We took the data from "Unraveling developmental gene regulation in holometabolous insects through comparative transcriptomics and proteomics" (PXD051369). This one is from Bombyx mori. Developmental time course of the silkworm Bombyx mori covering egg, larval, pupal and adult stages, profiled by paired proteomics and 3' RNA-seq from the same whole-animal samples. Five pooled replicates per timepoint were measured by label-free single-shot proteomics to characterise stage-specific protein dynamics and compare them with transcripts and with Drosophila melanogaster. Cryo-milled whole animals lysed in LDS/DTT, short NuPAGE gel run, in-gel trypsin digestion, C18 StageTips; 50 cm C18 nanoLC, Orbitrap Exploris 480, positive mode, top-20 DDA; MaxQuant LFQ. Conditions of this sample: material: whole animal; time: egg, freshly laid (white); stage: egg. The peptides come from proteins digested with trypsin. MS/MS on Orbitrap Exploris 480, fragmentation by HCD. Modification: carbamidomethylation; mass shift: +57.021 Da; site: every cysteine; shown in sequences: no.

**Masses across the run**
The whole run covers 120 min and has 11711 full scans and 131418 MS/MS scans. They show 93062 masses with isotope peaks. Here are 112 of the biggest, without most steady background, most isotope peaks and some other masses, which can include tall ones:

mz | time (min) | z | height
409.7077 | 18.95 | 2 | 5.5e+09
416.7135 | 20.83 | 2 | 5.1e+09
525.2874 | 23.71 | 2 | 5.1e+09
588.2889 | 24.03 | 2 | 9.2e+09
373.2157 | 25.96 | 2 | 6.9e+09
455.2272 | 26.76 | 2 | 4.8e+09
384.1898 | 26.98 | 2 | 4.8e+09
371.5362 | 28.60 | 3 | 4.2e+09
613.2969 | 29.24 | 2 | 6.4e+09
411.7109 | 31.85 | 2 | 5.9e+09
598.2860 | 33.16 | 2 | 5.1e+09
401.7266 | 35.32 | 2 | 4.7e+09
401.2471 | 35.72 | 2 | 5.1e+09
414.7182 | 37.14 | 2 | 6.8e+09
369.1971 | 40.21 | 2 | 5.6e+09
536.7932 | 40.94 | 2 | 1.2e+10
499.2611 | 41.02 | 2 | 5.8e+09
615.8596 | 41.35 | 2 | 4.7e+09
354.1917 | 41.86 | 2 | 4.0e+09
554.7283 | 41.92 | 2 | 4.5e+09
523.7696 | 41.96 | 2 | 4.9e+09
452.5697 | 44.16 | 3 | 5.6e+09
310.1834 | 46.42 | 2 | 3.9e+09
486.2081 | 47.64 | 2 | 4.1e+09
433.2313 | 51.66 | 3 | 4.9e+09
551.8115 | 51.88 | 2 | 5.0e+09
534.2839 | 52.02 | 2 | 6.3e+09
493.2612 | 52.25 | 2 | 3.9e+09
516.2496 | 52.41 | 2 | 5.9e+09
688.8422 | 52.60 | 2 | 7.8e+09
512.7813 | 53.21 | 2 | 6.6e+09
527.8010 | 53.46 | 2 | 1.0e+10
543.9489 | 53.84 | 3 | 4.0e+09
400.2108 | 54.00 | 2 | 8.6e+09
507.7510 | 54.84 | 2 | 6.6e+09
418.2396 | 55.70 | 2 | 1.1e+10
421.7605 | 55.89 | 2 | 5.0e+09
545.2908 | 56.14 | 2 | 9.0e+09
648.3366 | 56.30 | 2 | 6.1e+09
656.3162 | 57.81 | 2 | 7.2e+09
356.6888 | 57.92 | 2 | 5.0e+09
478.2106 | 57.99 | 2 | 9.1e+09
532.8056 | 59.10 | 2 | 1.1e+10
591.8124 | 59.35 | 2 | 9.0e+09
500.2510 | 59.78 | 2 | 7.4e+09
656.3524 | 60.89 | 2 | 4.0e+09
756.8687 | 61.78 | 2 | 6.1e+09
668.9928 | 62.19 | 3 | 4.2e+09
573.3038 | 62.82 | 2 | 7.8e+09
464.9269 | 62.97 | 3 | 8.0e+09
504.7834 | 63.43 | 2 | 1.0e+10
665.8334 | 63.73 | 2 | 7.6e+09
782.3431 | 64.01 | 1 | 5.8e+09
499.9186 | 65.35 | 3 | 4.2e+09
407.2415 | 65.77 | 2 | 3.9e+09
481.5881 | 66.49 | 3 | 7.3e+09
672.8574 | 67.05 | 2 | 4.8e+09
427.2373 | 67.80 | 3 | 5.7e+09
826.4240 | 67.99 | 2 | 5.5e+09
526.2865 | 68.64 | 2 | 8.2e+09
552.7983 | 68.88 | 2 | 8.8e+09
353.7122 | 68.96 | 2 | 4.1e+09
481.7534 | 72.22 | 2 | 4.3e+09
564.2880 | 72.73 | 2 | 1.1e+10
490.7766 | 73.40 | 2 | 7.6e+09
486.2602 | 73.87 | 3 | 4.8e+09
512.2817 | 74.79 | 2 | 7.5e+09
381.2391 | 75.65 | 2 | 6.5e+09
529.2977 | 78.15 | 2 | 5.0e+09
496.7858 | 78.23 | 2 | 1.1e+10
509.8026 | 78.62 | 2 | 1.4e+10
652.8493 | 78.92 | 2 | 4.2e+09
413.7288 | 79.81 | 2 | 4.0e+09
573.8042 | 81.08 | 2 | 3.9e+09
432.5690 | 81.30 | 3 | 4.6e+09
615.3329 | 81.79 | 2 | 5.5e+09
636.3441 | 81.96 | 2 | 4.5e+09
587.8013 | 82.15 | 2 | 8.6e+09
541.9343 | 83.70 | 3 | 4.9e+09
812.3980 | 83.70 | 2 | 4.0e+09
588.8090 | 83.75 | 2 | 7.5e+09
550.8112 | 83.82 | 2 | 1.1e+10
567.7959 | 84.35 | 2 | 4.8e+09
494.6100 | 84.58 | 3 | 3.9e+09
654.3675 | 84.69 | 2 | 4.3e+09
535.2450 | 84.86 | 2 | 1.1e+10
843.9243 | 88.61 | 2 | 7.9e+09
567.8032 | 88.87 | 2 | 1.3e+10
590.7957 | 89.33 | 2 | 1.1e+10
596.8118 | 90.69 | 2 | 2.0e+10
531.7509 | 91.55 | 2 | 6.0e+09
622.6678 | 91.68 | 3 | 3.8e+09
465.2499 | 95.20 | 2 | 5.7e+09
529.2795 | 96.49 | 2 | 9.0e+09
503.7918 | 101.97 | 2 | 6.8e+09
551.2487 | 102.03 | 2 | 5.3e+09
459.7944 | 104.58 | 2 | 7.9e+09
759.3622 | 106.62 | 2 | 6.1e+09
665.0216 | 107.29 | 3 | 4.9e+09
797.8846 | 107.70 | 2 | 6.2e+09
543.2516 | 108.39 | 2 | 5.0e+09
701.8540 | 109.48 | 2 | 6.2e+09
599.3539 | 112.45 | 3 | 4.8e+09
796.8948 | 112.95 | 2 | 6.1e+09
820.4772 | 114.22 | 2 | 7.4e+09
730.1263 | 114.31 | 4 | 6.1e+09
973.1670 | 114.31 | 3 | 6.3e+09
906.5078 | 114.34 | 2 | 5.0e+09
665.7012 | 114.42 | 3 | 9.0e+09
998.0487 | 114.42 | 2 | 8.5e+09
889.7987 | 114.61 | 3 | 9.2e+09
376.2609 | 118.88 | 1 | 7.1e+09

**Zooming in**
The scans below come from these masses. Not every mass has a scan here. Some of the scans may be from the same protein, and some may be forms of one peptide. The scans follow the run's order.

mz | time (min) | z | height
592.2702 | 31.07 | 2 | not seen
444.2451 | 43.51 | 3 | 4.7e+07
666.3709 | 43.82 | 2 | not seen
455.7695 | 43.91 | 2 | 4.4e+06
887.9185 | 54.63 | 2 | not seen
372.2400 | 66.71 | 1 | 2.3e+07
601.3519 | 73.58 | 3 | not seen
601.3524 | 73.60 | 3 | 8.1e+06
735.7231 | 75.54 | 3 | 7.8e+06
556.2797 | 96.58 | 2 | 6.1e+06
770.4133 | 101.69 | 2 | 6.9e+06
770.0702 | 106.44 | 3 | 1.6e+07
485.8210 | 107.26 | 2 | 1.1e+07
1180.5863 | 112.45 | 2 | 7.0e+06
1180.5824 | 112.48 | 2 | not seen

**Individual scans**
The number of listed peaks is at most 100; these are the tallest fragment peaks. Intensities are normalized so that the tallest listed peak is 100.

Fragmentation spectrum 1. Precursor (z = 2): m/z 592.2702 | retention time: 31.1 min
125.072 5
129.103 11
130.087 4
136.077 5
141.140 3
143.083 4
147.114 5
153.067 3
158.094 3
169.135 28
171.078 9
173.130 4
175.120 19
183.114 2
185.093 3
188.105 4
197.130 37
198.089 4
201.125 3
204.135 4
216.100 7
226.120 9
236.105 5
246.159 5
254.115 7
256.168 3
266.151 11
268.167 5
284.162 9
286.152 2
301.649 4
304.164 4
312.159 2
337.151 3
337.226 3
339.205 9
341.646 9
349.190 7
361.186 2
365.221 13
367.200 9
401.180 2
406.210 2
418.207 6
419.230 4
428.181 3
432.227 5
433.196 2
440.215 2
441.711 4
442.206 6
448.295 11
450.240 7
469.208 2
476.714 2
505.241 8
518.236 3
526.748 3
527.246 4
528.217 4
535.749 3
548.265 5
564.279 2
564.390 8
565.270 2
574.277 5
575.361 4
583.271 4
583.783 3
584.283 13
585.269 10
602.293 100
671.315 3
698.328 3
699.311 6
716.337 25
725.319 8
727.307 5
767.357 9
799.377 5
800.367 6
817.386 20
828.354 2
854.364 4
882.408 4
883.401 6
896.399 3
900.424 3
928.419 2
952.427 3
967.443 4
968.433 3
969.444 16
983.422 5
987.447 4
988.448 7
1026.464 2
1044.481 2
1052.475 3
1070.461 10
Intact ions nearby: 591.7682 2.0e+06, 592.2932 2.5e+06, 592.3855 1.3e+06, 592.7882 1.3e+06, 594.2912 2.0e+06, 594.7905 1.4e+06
What it could be:
#1 ISEENSYDAR - 0.90
Ion assignments: 175.120 is y1+, 1070.461 is y9+, 725.319 is y6+, 246.159 is y2+, 136.077 is imm Y, 983.422 is y8+, 854.364 is y7+, 173.130 is a2+, 583.271 is parent-H2O++, 201.125 is b2+, 158.094 is y1-NH3+, 183.114 is b2-H2O+, 312.159 is b3-H2O+, 361.186 is y3+

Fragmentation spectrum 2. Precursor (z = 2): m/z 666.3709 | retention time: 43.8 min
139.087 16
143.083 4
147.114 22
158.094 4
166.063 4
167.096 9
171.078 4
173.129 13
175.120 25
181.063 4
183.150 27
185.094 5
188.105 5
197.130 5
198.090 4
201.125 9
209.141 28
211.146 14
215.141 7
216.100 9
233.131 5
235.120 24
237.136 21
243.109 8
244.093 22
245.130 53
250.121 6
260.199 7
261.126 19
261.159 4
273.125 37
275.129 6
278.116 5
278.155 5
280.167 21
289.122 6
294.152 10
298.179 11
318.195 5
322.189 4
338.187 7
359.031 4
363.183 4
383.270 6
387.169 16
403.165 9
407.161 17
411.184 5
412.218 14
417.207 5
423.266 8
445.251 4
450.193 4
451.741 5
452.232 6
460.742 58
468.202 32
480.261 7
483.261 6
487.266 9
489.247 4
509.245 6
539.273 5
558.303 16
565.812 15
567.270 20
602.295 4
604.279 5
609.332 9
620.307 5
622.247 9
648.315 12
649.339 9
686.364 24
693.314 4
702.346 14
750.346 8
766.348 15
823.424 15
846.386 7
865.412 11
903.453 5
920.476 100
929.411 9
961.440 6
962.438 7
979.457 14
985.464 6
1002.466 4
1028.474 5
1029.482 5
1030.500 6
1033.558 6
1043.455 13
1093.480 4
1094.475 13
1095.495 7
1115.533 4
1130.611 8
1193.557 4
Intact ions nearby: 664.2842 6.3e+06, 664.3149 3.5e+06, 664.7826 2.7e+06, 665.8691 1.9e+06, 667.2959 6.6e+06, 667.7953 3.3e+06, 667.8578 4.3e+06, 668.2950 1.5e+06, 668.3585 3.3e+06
What it could be:
#1 LSPLPHQASGPAR isolated at M+1 - 0.99
Ion assignments: 920.476 is y9+, 460.742 is y9++, 175.120 is y1+, 686.364 is y7+, 280.167 is b3-H2O+, 558.303 is y6+, 565.812 is y11++, 823.424 is y8+, 412.218 is y8++, 173.129 is a2+, 298.179 is b3+, 201.125 is b2+, 487.266 is y5+, 216.100 is int ASG, 609.332 is y12++, 1130.611 is y11+, 1033.558 is y10+, 452.232 is y9-NH3++, 903.453 is y9-NH3+, 451.741 is y9-H2O++, 198.090 is int ASG-H2O, 158.094 is y1-NH3+, 363.183 is int PHQ

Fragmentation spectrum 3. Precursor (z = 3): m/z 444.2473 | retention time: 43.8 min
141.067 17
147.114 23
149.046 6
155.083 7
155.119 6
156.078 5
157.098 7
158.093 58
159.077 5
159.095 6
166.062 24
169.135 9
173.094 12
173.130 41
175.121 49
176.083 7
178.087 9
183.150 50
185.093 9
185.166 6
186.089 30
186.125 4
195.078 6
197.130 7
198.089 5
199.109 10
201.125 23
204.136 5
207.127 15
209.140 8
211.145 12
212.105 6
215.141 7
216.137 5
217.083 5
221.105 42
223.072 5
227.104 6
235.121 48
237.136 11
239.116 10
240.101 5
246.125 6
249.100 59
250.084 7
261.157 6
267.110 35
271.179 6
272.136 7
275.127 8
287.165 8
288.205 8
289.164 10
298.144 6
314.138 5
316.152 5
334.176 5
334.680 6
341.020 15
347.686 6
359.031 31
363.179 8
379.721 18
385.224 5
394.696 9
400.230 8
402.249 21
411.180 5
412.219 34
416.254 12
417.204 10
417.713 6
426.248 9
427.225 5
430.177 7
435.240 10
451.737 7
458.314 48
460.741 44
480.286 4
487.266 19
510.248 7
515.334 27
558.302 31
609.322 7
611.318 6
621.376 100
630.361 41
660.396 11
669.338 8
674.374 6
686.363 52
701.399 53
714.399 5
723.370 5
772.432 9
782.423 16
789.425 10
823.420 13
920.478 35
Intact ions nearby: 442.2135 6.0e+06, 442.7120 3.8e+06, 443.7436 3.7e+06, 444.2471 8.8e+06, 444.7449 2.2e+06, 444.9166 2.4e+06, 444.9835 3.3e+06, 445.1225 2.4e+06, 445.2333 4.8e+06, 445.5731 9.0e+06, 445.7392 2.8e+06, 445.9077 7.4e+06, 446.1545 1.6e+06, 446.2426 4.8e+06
What it could be:
#1 LSPLPHQASGPAR - 0.99
Ion assignments: 158.093 is y1-NH3+, 686.363 is y7+, 175.121 is y1+, 460.741 is y9++, 173.130 is a2+, 920.478 is y9+, 412.219 is y8++, 558.302 is y6+, 201.125 is b2+, 487.266 is y5+, 823.420 is y8+, 400.230 is y4+, 669.338 is y7-NH3+, 363.179 is int PHQ, 609.322 is y12++, 451.737 is y9-H2O++, 159.095 is y1-NH3+ isotope, 334.680 is y7-H2O++
Likely interfering peptide: NAADIINR (2+, m/z 443.74): 186.089 is b2+, 289.164 is y2+, 402.249 is y3+, 515.334 is y4+, 630.361 is y5+, 701.399 is y6+, 772.432 is y7+

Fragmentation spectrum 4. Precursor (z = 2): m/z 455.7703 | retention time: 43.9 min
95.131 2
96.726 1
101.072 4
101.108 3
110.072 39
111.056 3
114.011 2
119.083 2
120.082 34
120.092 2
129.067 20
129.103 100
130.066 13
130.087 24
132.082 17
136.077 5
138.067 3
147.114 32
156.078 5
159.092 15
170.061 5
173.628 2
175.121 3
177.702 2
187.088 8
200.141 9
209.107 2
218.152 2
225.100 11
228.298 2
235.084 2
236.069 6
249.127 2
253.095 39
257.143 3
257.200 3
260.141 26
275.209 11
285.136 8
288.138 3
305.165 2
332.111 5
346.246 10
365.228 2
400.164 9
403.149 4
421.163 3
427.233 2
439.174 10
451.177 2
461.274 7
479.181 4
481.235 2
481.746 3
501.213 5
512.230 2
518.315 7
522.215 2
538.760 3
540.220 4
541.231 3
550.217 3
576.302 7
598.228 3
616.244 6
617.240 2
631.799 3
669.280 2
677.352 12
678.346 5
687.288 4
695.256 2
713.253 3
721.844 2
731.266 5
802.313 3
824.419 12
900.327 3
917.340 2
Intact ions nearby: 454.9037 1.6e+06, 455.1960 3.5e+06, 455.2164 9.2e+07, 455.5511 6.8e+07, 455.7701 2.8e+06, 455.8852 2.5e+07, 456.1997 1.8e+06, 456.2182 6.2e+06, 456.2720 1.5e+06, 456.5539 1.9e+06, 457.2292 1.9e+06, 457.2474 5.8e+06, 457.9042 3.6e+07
What it could be: not identified
Several fragments fit a peptide of similar m/z: TWDHFTDDAKK (3+, m/z 455.22): 147.114 is y1+, 275.209 is y2+, 346.246 is y3+, 461.274 is y4+, 540.220 is b4+, 576.302 is y5+, 687.288 is b5+, 824.419 is y7+

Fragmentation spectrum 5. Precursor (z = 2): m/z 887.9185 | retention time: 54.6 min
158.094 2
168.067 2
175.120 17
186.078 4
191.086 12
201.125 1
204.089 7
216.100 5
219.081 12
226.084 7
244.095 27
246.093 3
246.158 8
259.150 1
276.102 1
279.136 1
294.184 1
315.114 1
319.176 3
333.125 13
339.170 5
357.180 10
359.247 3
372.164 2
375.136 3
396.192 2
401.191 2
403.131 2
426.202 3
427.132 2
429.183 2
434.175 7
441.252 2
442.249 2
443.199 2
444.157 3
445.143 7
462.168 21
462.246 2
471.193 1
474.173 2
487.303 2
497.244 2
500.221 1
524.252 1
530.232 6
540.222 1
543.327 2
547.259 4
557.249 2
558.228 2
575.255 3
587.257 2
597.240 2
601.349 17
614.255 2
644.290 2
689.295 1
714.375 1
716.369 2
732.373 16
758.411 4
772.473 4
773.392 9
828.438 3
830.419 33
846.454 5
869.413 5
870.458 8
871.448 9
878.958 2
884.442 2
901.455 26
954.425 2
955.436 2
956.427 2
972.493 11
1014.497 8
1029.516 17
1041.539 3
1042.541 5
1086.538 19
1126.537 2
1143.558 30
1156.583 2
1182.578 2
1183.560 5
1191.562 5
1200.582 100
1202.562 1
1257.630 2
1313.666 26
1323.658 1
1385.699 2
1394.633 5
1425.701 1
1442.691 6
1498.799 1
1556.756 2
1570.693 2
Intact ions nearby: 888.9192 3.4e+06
What it could be:
#1 SMNELGGGGAAGGDNQLAR - 0.99
Ion assignments: 1200.582 is y14+, 830.419 is y8+, 1143.558 is y13+, 244.095 is int NE, 901.455 is y9+, 1313.666 is y15+, 462.168 is b4+, 1086.538 is y12+, 601.349 is y5+, 175.120 is y1+, 1029.516 is y11+, 333.125 is b3+, 219.081 is b2+, 191.086 is a2+, 972.493 is y10+, 357.180 is int NEL, 773.392 is y7+, 246.158 is y2+, 226.084 is int NE-H2O, 434.175 is a4+, 445.143 is b4-NH3+, 216.100 is int NE-CO, 339.170 is int NEL-H2O, 1183.560 is y14-NH3+, 547.259 is a5+, 359.247 is y3+, 375.136 is int MNE, 575.255 is b5+, 444.157 is b4-H2O+, 246.093 is int MN, 557.249 is b5-H2O+, 1182.578 is y14-H2O+, 558.228 is b5-NH3+, 1556.756 is y17+, 158.094 is y1-NH3+, 716.369 is y6+, 487.303 is y4+, 1126.537 is y13-NH3+, 689.295 is b7+, 315.114 is b3-H2O+

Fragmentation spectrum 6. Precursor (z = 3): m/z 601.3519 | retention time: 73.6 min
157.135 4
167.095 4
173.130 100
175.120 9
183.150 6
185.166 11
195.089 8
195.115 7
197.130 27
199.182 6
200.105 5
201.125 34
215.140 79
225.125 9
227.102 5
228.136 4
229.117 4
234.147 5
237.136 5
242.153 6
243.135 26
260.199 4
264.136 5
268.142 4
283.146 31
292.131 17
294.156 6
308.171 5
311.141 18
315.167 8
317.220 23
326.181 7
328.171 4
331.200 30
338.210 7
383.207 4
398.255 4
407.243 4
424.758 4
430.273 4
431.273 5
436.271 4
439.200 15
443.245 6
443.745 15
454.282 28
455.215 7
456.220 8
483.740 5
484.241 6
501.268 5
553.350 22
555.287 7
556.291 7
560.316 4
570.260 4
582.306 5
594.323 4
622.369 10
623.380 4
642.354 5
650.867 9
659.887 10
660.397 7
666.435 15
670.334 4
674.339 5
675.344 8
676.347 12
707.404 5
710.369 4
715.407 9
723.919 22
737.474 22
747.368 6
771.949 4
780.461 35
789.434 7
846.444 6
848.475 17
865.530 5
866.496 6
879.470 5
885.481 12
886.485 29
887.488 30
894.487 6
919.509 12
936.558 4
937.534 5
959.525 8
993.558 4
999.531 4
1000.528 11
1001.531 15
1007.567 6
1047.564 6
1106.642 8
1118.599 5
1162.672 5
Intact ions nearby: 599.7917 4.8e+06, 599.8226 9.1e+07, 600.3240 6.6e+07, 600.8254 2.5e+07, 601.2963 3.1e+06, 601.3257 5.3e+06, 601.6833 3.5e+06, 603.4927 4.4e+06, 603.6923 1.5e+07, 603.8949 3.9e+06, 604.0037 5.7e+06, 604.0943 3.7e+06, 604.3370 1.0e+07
What it could be:
#1 ELLQRPEAQAIVHGLK - 0.99
Ion assignments: 215.140 is a2+, 780.461 is y14++, 454.282 is y4+, 243.135 is b2+, 317.220 is y3+, 737.474 is y7+, 553.350 is y5+, 723.919 is y13++, 848.475 is b7-H2O+, 666.435 is y6+, 919.509 is b8-H2O+, 659.887 is y12++, 622.369 is b5-H2O+, 715.407 is y13-NH3++, 225.125 is b2-H2O+, 338.210 is b3-H2O+, 1047.564 is b9-H2O+, 294.156 is int VHG, 1118.599 is b10-H2O+, 865.530 is y8+, 308.171 is int HGL, 1162.672 is y11+, 407.243 is int IVHG, 260.199 is y2+, 398.255 is int LQR, 771.949 is y14-NH3++, 436.271 is y4-H2O+, 383.207 is int RPE, 936.558 is y9+, 424.758 is y8-NH3++

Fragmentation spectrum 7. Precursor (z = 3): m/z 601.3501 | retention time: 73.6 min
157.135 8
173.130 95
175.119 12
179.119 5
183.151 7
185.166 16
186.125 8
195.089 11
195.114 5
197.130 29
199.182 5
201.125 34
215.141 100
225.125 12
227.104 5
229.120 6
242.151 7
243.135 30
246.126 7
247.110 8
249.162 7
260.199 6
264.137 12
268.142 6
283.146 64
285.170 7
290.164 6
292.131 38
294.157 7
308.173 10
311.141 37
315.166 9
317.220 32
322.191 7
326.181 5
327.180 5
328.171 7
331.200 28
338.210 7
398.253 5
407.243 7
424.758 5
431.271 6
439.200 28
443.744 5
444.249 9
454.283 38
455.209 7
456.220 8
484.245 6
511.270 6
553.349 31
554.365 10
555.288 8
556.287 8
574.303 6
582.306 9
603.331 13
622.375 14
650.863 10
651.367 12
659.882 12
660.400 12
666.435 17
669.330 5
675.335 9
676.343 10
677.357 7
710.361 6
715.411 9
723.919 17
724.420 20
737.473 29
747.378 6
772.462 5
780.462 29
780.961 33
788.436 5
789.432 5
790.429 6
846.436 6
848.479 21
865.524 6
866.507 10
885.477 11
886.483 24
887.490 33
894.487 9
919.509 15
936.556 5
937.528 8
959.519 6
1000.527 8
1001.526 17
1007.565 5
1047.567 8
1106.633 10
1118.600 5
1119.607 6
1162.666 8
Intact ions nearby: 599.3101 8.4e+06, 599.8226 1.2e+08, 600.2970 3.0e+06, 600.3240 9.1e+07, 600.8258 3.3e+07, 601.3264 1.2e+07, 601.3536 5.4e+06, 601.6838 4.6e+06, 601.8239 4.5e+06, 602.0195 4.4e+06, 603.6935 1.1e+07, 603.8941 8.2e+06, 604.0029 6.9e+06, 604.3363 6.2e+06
The same precursor as scan 6 and at about the same time. The peaks in common include scan 6's y6+, y7+, y8+, y9+, y11+, y12++, y13++ and y14++.
What it could be:
#1 ELLQRPEAQAIVHGLK - 0.99
Ion assignments: 215.141 is a2+, 454.283 is y4+, 780.961 is y14++ isotope, 317.220 is y3+, 553.349 is y5+, 243.135 is b2+, 737.473 is y7+, 780.462 is y14++, 848.479 is b7-H2O+, 724.420 is y13++ isotope, 666.435 is y6+, 723.919 is y13++, 919.509 is b8-H2O+, 622.375 is b5-H2O+, 651.367 is y12-NH3++, 225.125 is b2-H2O+, 659.882 is y12++, 308.173 is int HGL, 715.411 is y13-NH3++, 1047.567 is b9-H2O+, 937.528 is b8+, 1162.666 is y11+, 407.243 is int IVHG, 338.210 is b3-H2O+, 294.157 is int VHG, 511.270 is int QRPE, 1119.607 is b10-H2O+ isotope, 260.199 is y2+, 865.524 is y8+, 936.556 is y9+, 424.758 is y8-NH3++, 1118.600 is b10-H2O+, 398.253 is int LQR

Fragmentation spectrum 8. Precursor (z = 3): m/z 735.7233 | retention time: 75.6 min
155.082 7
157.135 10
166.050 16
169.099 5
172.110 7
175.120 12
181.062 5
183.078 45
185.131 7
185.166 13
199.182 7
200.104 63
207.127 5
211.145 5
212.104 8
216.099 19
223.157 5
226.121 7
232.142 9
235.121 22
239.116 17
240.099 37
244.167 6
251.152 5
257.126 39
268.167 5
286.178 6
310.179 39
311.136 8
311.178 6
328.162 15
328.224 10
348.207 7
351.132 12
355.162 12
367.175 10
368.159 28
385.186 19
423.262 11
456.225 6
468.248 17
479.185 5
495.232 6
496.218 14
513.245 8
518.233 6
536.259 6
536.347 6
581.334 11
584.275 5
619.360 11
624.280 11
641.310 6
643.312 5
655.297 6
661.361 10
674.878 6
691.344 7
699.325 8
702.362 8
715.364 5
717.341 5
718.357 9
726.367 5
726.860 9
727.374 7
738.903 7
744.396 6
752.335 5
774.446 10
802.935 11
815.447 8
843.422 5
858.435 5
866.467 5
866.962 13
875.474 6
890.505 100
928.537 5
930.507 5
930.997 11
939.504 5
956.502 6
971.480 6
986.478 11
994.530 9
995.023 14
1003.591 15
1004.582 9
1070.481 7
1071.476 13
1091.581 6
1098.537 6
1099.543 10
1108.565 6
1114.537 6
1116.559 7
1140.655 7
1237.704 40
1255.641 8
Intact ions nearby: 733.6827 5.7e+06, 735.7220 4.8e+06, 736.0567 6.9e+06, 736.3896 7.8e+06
What it could be:
#1 AQQQQQQQPHIPQELLYK - 0.99
Ion assignments: 890.505 is y7+, 200.104 is b2+, 183.078 is b2-NH3+, 1237.704 is y10+, 310.179 is y2+, 257.126 is int QQ, 235.121 is int PH, 385.186 is int QQQ, 468.248 is int IPQE, 328.162 is b3+, 1003.591 is y8+, 995.023 is y16-NH3++, 866.962 is y14-NH3++, 355.162 is int PQE, 581.334 is int PQELL, 423.262 is y3+, 802.935 is y13-NH3++, 930.997 is y15-NH3++, 619.360 is y10++, 994.530 is y16-H2O++, 513.245 is int QQQQ, 702.362 is int PHIPQE, 311.136 is b3-NH3+, 738.903 is y12-NH3++, 226.121 is int QP, 348.207 is int PHI, 1140.655 is y9+, 172.110 is a2+, 744.396 is int PQELLY, 875.474 is y14++, 536.347 is y4+, 674.878 is y11-NH3++, 456.225 is b4+, 866.467 is y14-H2O++, 207.127 is int PH-CO, 251.152 is int HI, 211.145 is int IP, 584.275 is b5+, 930.507 is y15-H2O++, 939.504 is y15++, 223.157 is int HI-CO

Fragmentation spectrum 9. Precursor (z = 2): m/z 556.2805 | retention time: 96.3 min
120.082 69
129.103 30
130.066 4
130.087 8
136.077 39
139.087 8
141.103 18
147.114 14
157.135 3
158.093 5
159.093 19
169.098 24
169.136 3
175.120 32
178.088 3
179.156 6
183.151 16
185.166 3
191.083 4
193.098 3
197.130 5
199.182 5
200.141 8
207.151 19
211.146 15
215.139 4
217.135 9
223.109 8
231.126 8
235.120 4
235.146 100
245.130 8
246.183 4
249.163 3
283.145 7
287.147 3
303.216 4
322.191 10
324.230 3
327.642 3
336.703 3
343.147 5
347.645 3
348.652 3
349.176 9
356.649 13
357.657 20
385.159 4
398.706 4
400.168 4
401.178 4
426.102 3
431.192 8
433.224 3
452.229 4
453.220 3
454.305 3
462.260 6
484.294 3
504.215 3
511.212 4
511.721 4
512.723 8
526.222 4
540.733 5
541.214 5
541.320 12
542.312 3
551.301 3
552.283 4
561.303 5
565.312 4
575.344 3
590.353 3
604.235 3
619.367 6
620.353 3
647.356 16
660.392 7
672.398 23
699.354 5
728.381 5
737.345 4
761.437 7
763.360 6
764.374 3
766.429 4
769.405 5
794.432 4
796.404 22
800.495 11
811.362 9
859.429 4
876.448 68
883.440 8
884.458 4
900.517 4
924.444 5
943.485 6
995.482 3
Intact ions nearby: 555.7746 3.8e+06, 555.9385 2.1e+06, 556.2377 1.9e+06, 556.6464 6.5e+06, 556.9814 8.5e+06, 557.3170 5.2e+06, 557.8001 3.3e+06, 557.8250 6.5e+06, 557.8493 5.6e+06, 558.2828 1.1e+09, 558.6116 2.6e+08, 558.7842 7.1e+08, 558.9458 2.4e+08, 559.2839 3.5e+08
What it could be:
#1 APFPFVYDR - 0.50
Ion assignments: 120.082 is imm F, 136.077 is imm Y, 175.120 is y1+, 169.098 is b2+, 796.404 is y6+, 141.103 is a2+, 943.485 is y7+, 699.354 is y5+, 158.093 is y1-NH3+, 398.706 is y6++, 552.283 is y4+

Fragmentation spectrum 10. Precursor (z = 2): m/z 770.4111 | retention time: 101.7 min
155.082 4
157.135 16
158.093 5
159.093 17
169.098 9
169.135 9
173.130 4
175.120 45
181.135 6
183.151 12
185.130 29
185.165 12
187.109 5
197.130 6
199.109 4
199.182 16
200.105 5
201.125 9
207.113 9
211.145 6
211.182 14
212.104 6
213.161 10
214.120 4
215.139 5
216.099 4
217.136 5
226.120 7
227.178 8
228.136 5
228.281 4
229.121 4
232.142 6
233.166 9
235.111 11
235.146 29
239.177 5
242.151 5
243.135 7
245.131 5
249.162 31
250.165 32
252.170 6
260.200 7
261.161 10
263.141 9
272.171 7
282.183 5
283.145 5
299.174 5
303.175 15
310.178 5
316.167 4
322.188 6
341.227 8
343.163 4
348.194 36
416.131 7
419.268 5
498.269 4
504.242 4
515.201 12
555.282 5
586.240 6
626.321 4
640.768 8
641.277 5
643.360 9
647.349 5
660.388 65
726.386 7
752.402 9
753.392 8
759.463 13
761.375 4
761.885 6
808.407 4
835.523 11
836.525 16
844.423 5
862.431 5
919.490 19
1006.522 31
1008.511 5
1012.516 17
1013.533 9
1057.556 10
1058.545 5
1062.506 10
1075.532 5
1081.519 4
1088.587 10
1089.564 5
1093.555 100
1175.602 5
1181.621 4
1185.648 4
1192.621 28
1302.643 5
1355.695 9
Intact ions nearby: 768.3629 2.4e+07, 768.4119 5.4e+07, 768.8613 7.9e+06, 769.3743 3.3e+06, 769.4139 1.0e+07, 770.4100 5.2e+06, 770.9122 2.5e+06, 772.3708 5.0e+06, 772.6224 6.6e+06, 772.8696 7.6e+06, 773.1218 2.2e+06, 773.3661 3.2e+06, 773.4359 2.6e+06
What it could be:
#1 LAYVSSCVPFLQR - 0.99
Ion assignments: 1093.555 is y9+, 660.388 is y5+, 175.120 is y1+, 348.194 is b3+, 1006.522 is y8+, 185.130 is b2+, 235.146 is int YV-CO, 1192.621 is y10+, 919.490 is y7+, 157.135 is a2+, 759.463 is y6+, 235.111 is int AY, 261.161 is int FL, 169.135 is int VP-CO, 263.141 is int YV, 643.360 is y5-NH3+, 207.113 is int AY-CO, 169.098 is int VS-H2O, 1355.695 is y11+, 233.166 is int FL-CO, 197.130 is int VP, 245.131 is int PF, 158.093 is y1-NH3+, 187.109 is int VS, 242.151 is int LQ, 1175.602 is y10-NH3+, 217.136 is int PF-CO

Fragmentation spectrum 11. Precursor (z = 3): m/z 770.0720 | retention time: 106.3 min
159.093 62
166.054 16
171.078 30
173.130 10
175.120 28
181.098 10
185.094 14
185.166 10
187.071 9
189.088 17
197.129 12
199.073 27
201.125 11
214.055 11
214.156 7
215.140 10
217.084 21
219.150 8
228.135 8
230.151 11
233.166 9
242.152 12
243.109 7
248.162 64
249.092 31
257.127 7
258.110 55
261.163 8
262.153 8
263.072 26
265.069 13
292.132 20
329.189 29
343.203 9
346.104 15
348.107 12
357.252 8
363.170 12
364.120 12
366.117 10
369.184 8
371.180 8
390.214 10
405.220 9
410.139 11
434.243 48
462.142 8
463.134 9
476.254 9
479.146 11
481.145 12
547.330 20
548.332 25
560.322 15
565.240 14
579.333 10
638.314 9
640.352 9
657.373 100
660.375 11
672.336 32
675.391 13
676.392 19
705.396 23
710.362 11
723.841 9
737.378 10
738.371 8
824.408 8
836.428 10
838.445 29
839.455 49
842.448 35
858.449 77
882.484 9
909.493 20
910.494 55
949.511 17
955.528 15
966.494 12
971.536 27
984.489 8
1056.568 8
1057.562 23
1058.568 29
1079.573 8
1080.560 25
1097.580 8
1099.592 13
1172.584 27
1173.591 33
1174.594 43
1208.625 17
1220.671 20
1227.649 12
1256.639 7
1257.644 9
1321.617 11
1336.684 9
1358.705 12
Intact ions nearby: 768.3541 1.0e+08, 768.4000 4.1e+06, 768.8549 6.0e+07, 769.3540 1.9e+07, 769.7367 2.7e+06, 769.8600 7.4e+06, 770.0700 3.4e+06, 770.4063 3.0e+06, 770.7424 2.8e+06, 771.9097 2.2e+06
What it could be:
#1 AGEITVQHLMQQLSNPGLQSR isolated at M+1 - 0.99
Ion assignments: 657.373 is y6+, 858.449 is y8+, 258.110 is b3+, 329.189 is y6++, 175.120 is y1+, 971.536 is y9+, 1080.560 is b10+, 909.493 is y16-H2O++, 949.511 is b9+, 1208.625 is b11+, 560.322 is y5+, 1099.592 is y10+, 1358.705 is y12+, 1227.649 is y11+, 836.428 is b8+, 390.214 is y3+, 1336.684 is b12+, 640.352 is y6-NH3+, 262.153 is y2+

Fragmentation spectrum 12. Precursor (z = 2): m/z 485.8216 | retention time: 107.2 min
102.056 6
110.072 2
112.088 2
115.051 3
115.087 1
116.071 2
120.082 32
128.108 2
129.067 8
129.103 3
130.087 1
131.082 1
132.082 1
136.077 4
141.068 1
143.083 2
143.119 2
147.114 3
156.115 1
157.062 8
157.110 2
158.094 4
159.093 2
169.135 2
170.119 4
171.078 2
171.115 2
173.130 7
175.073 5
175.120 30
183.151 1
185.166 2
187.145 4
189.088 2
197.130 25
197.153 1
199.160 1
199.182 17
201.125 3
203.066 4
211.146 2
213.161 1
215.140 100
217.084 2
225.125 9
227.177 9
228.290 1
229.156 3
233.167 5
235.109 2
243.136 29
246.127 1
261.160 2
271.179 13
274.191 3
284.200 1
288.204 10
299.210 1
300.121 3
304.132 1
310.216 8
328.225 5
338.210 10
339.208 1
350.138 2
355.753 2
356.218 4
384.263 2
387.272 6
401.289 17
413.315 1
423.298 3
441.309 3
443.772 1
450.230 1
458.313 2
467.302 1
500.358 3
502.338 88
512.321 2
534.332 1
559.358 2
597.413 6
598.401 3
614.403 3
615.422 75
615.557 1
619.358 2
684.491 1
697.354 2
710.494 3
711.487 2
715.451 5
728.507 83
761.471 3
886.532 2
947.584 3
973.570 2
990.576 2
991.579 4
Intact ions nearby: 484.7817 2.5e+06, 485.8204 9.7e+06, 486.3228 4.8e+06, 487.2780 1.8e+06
What it could be:
#1 EILLTILR - 0.95
Ion assignments: 215.140 is a2+, 502.338 is y4+, 728.507 is y6+, 615.422 is y5+, 175.120 is y1+, 243.136 is b2+, 199.182 is int IL-CO, 401.289 is y3+, 271.179 is y2-NH3+, 288.204 is y2+, 338.210 is b3-H2O+, 227.177 is int IL, 225.125 is b2-H2O+, 597.413 is y5-H2O+, 102.056 is a1+, 328.225 is a3+, 158.094 is y1-NH3+, 356.218 is b3+, 598.401 is y5-NH3+, 710.494 is y6-H2O+, 441.309 is int ILLT, 355.753 is y6-H2O++, 384.263 is y3-NH3+, 711.487 is y6-NH3+, 112.088 is imm R-NH3, 157.110 is y1-H2O+, 299.210 is y5-H2O++

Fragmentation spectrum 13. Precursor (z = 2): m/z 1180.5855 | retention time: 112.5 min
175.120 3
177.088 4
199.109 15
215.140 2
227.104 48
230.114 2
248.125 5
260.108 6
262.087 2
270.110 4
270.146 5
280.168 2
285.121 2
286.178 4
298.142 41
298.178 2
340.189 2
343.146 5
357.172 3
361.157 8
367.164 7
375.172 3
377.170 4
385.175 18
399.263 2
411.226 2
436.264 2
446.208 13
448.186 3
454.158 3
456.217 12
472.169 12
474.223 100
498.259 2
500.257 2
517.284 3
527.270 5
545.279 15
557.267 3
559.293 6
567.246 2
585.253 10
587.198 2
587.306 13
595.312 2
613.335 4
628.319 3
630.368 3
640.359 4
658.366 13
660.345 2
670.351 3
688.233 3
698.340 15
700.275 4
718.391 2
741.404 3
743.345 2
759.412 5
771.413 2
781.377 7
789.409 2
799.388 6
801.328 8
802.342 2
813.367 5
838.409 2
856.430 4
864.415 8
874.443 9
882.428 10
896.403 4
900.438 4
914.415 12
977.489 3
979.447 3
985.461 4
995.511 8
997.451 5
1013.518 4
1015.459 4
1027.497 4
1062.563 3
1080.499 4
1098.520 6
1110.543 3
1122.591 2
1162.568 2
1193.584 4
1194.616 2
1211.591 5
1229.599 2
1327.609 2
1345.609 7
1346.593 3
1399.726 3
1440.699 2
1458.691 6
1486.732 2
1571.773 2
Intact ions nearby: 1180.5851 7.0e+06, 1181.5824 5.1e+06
What it could be:
#1 VCTLAITDPGDSDIITTLPEASA - 0.99
Ion assignments: 474.223 is y5+, 298.142 is int PEA, 385.175 is int PEAS, 545.279 is b5+, 587.306 is y6+, 658.366 is b6+, 446.208 is int CTLA, 456.217 is y5-H2O+, 472.169 is int PGDSD, 585.253 is int PGDSDI, 874.443 is b8+, 361.157 is b3+, 1345.609 is b13+, 1458.691 is b14+, 260.108 is b2+, 343.146 is b3-H2O+, 527.270 is b5-H2O+, 248.125 is y3+, 759.412 is b7+, 177.088 is y2+, 640.359 is b6-H2O+, 856.430 is b8-H2O+, 270.110 is int DPG, 377.170 is y4+, 286.178 is int TLA, 517.284 is a5+, 375.172 is int CTL, 670.351 is y7-H2O+, 741.404 is b7-H2O+, 630.368 is a6+, 1486.732 is y15+, 411.226 is int LPEA, 1571.773 is b15+, 340.189 is int LPE, 230.114 is y3-H2O+, 399.263 is int TLAI, 789.409 is y8+

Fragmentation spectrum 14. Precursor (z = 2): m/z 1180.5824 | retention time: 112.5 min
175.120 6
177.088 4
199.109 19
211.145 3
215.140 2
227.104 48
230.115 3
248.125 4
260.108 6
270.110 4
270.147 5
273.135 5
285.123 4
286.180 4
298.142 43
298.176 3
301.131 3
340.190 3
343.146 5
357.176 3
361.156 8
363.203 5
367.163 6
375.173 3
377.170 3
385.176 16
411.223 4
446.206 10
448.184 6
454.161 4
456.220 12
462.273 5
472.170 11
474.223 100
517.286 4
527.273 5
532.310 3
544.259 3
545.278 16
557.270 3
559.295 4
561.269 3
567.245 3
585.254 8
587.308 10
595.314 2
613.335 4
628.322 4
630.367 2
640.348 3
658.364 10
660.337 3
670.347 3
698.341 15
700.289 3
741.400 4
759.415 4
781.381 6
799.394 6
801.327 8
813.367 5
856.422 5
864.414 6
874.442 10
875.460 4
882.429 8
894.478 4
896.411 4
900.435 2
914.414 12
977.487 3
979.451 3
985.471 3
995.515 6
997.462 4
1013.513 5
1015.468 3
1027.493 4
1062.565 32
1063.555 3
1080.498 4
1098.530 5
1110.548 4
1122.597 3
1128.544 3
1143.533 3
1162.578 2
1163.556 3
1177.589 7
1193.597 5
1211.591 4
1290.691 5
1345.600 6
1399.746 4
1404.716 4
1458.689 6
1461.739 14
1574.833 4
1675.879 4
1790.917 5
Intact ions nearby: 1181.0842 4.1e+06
Same precursor as scan 13 and at about the same time. Recurring here: that scan's b8+, b13+, b14+, y2+, y3+, y4+, y5+ and y6+.
What it could be:
#1 VCTLAITDPGDSDIITTLPEASA - 0.99
Ion assignments: 474.223 is y5+, 298.142 is int PEA, 545.278 is b5+, 385.176 is int PEAS, 472.170 is int PGDSD, 587.308 is y6+, 658.364 is b6+, 874.442 is b8+, 585.254 is int PGDSDI, 361.156 is b3+, 1458.689 is b14+, 260.108 is b2+, 1345.600 is b13+, 343.146 is b3-H2O+, 527.273 is b5-H2O+, 856.422 is b8-H2O+, 248.125 is y3+, 177.088 is y2+, 286.180 is int TLA, 759.415 is b7+, 270.110 is int DPG, 517.286 is a5+, 741.400 is b7-H2O+, 375.173 is int CTL, 640.348 is b6-H2O+, 670.347 is y7-H2O+, 377.170 is y4+, 230.115 is y3-H2O+, 1143.533 is b11+, 340.190 is int LPE, 630.367 is a6+
Likely interfering peptide: NWGDVDTLGNLDPAGEFVVSTR (2+, m/z 1181.58): 175.120 is y1+, 301.131 is b2+, 363.203 is y3+, 462.273 is y4+, 894.478 is y8+, 1062.565 is y10+, 1177.589 is y11+, 1404.716 is y13+, 1461.739 is y14+, 1574.833 is y15+, 1675.879 is y16+

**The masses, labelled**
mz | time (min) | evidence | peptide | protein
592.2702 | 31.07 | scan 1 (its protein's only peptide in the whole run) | ISEENSYDAR | DOMON domain-containing protein (A0A8R2R3P2) (rests on one peptide)
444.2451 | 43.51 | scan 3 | LSPLPHQASGPAR | Eukaryotic translation initiation factor 4E transporter-like (A0A8R2QZT8)
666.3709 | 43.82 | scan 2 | LSPLPHQASGPAR isolated at M+1 | Eukaryotic translation initiation factor 4E transporter-like (A0A8R2QZT8)
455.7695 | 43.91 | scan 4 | unassigned | -
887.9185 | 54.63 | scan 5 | SMNELGGGGAAGGDNQLAR | Eukaryotic translation initiation factor 4E transporter-like (A0A8R2QZT8)
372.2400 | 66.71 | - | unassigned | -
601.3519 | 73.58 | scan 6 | ELLQRPEAQAIVHGLK | Eukaryotic translation initiation factor 4E transporter-like (A0A8R2QZT8)
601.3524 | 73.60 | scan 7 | ELLQRPEAQAIVHGLK | Eukaryotic translation initiation factor 4E transporter-like (A0A8R2QZT8)
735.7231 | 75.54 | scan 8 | AQQQQQQQPHIPQELLYK | Eukaryotic translation initiation factor 4E transporter-like (A0A8R2QZT8)
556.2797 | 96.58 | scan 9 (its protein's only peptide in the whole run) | APFPFVYDR (only a guess) | Cationic amino acid transporter C-terminal domain-containing protein (A0A8R1WGA4), if the peptide is right (rests on one peptide)
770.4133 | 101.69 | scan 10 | LAYVSSCVPFLQR | PPPDE domain-containing protein (A0A8R2HR61)
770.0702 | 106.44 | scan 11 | AGEITVQHLMQQLSNPGLQSR isolated at M+1 | Eukaryotic translation initiation factor 4E transporter-like (A0A8R2QZT8)
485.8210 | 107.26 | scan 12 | EILLTILR | Eukaryotic translation initiation factor 4E transporter-like (A0A8R2QZT8)
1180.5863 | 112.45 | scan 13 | VCTLAITDPGDSDIITTLPEASA | RpL30
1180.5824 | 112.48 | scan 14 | VCTLAITDPGDSDIITTLPEASA | RpL30

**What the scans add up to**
- Scans 2, 3, 5, 6, 7, 8, 11 and 12: 6 peptides of Eukaryotic translation initiation factor 4E transporter-like (A0A8R2QZT8). These scans cover residues 625-642, 681-717, 720-727, 755-767 and 935-953 of its 994 residues.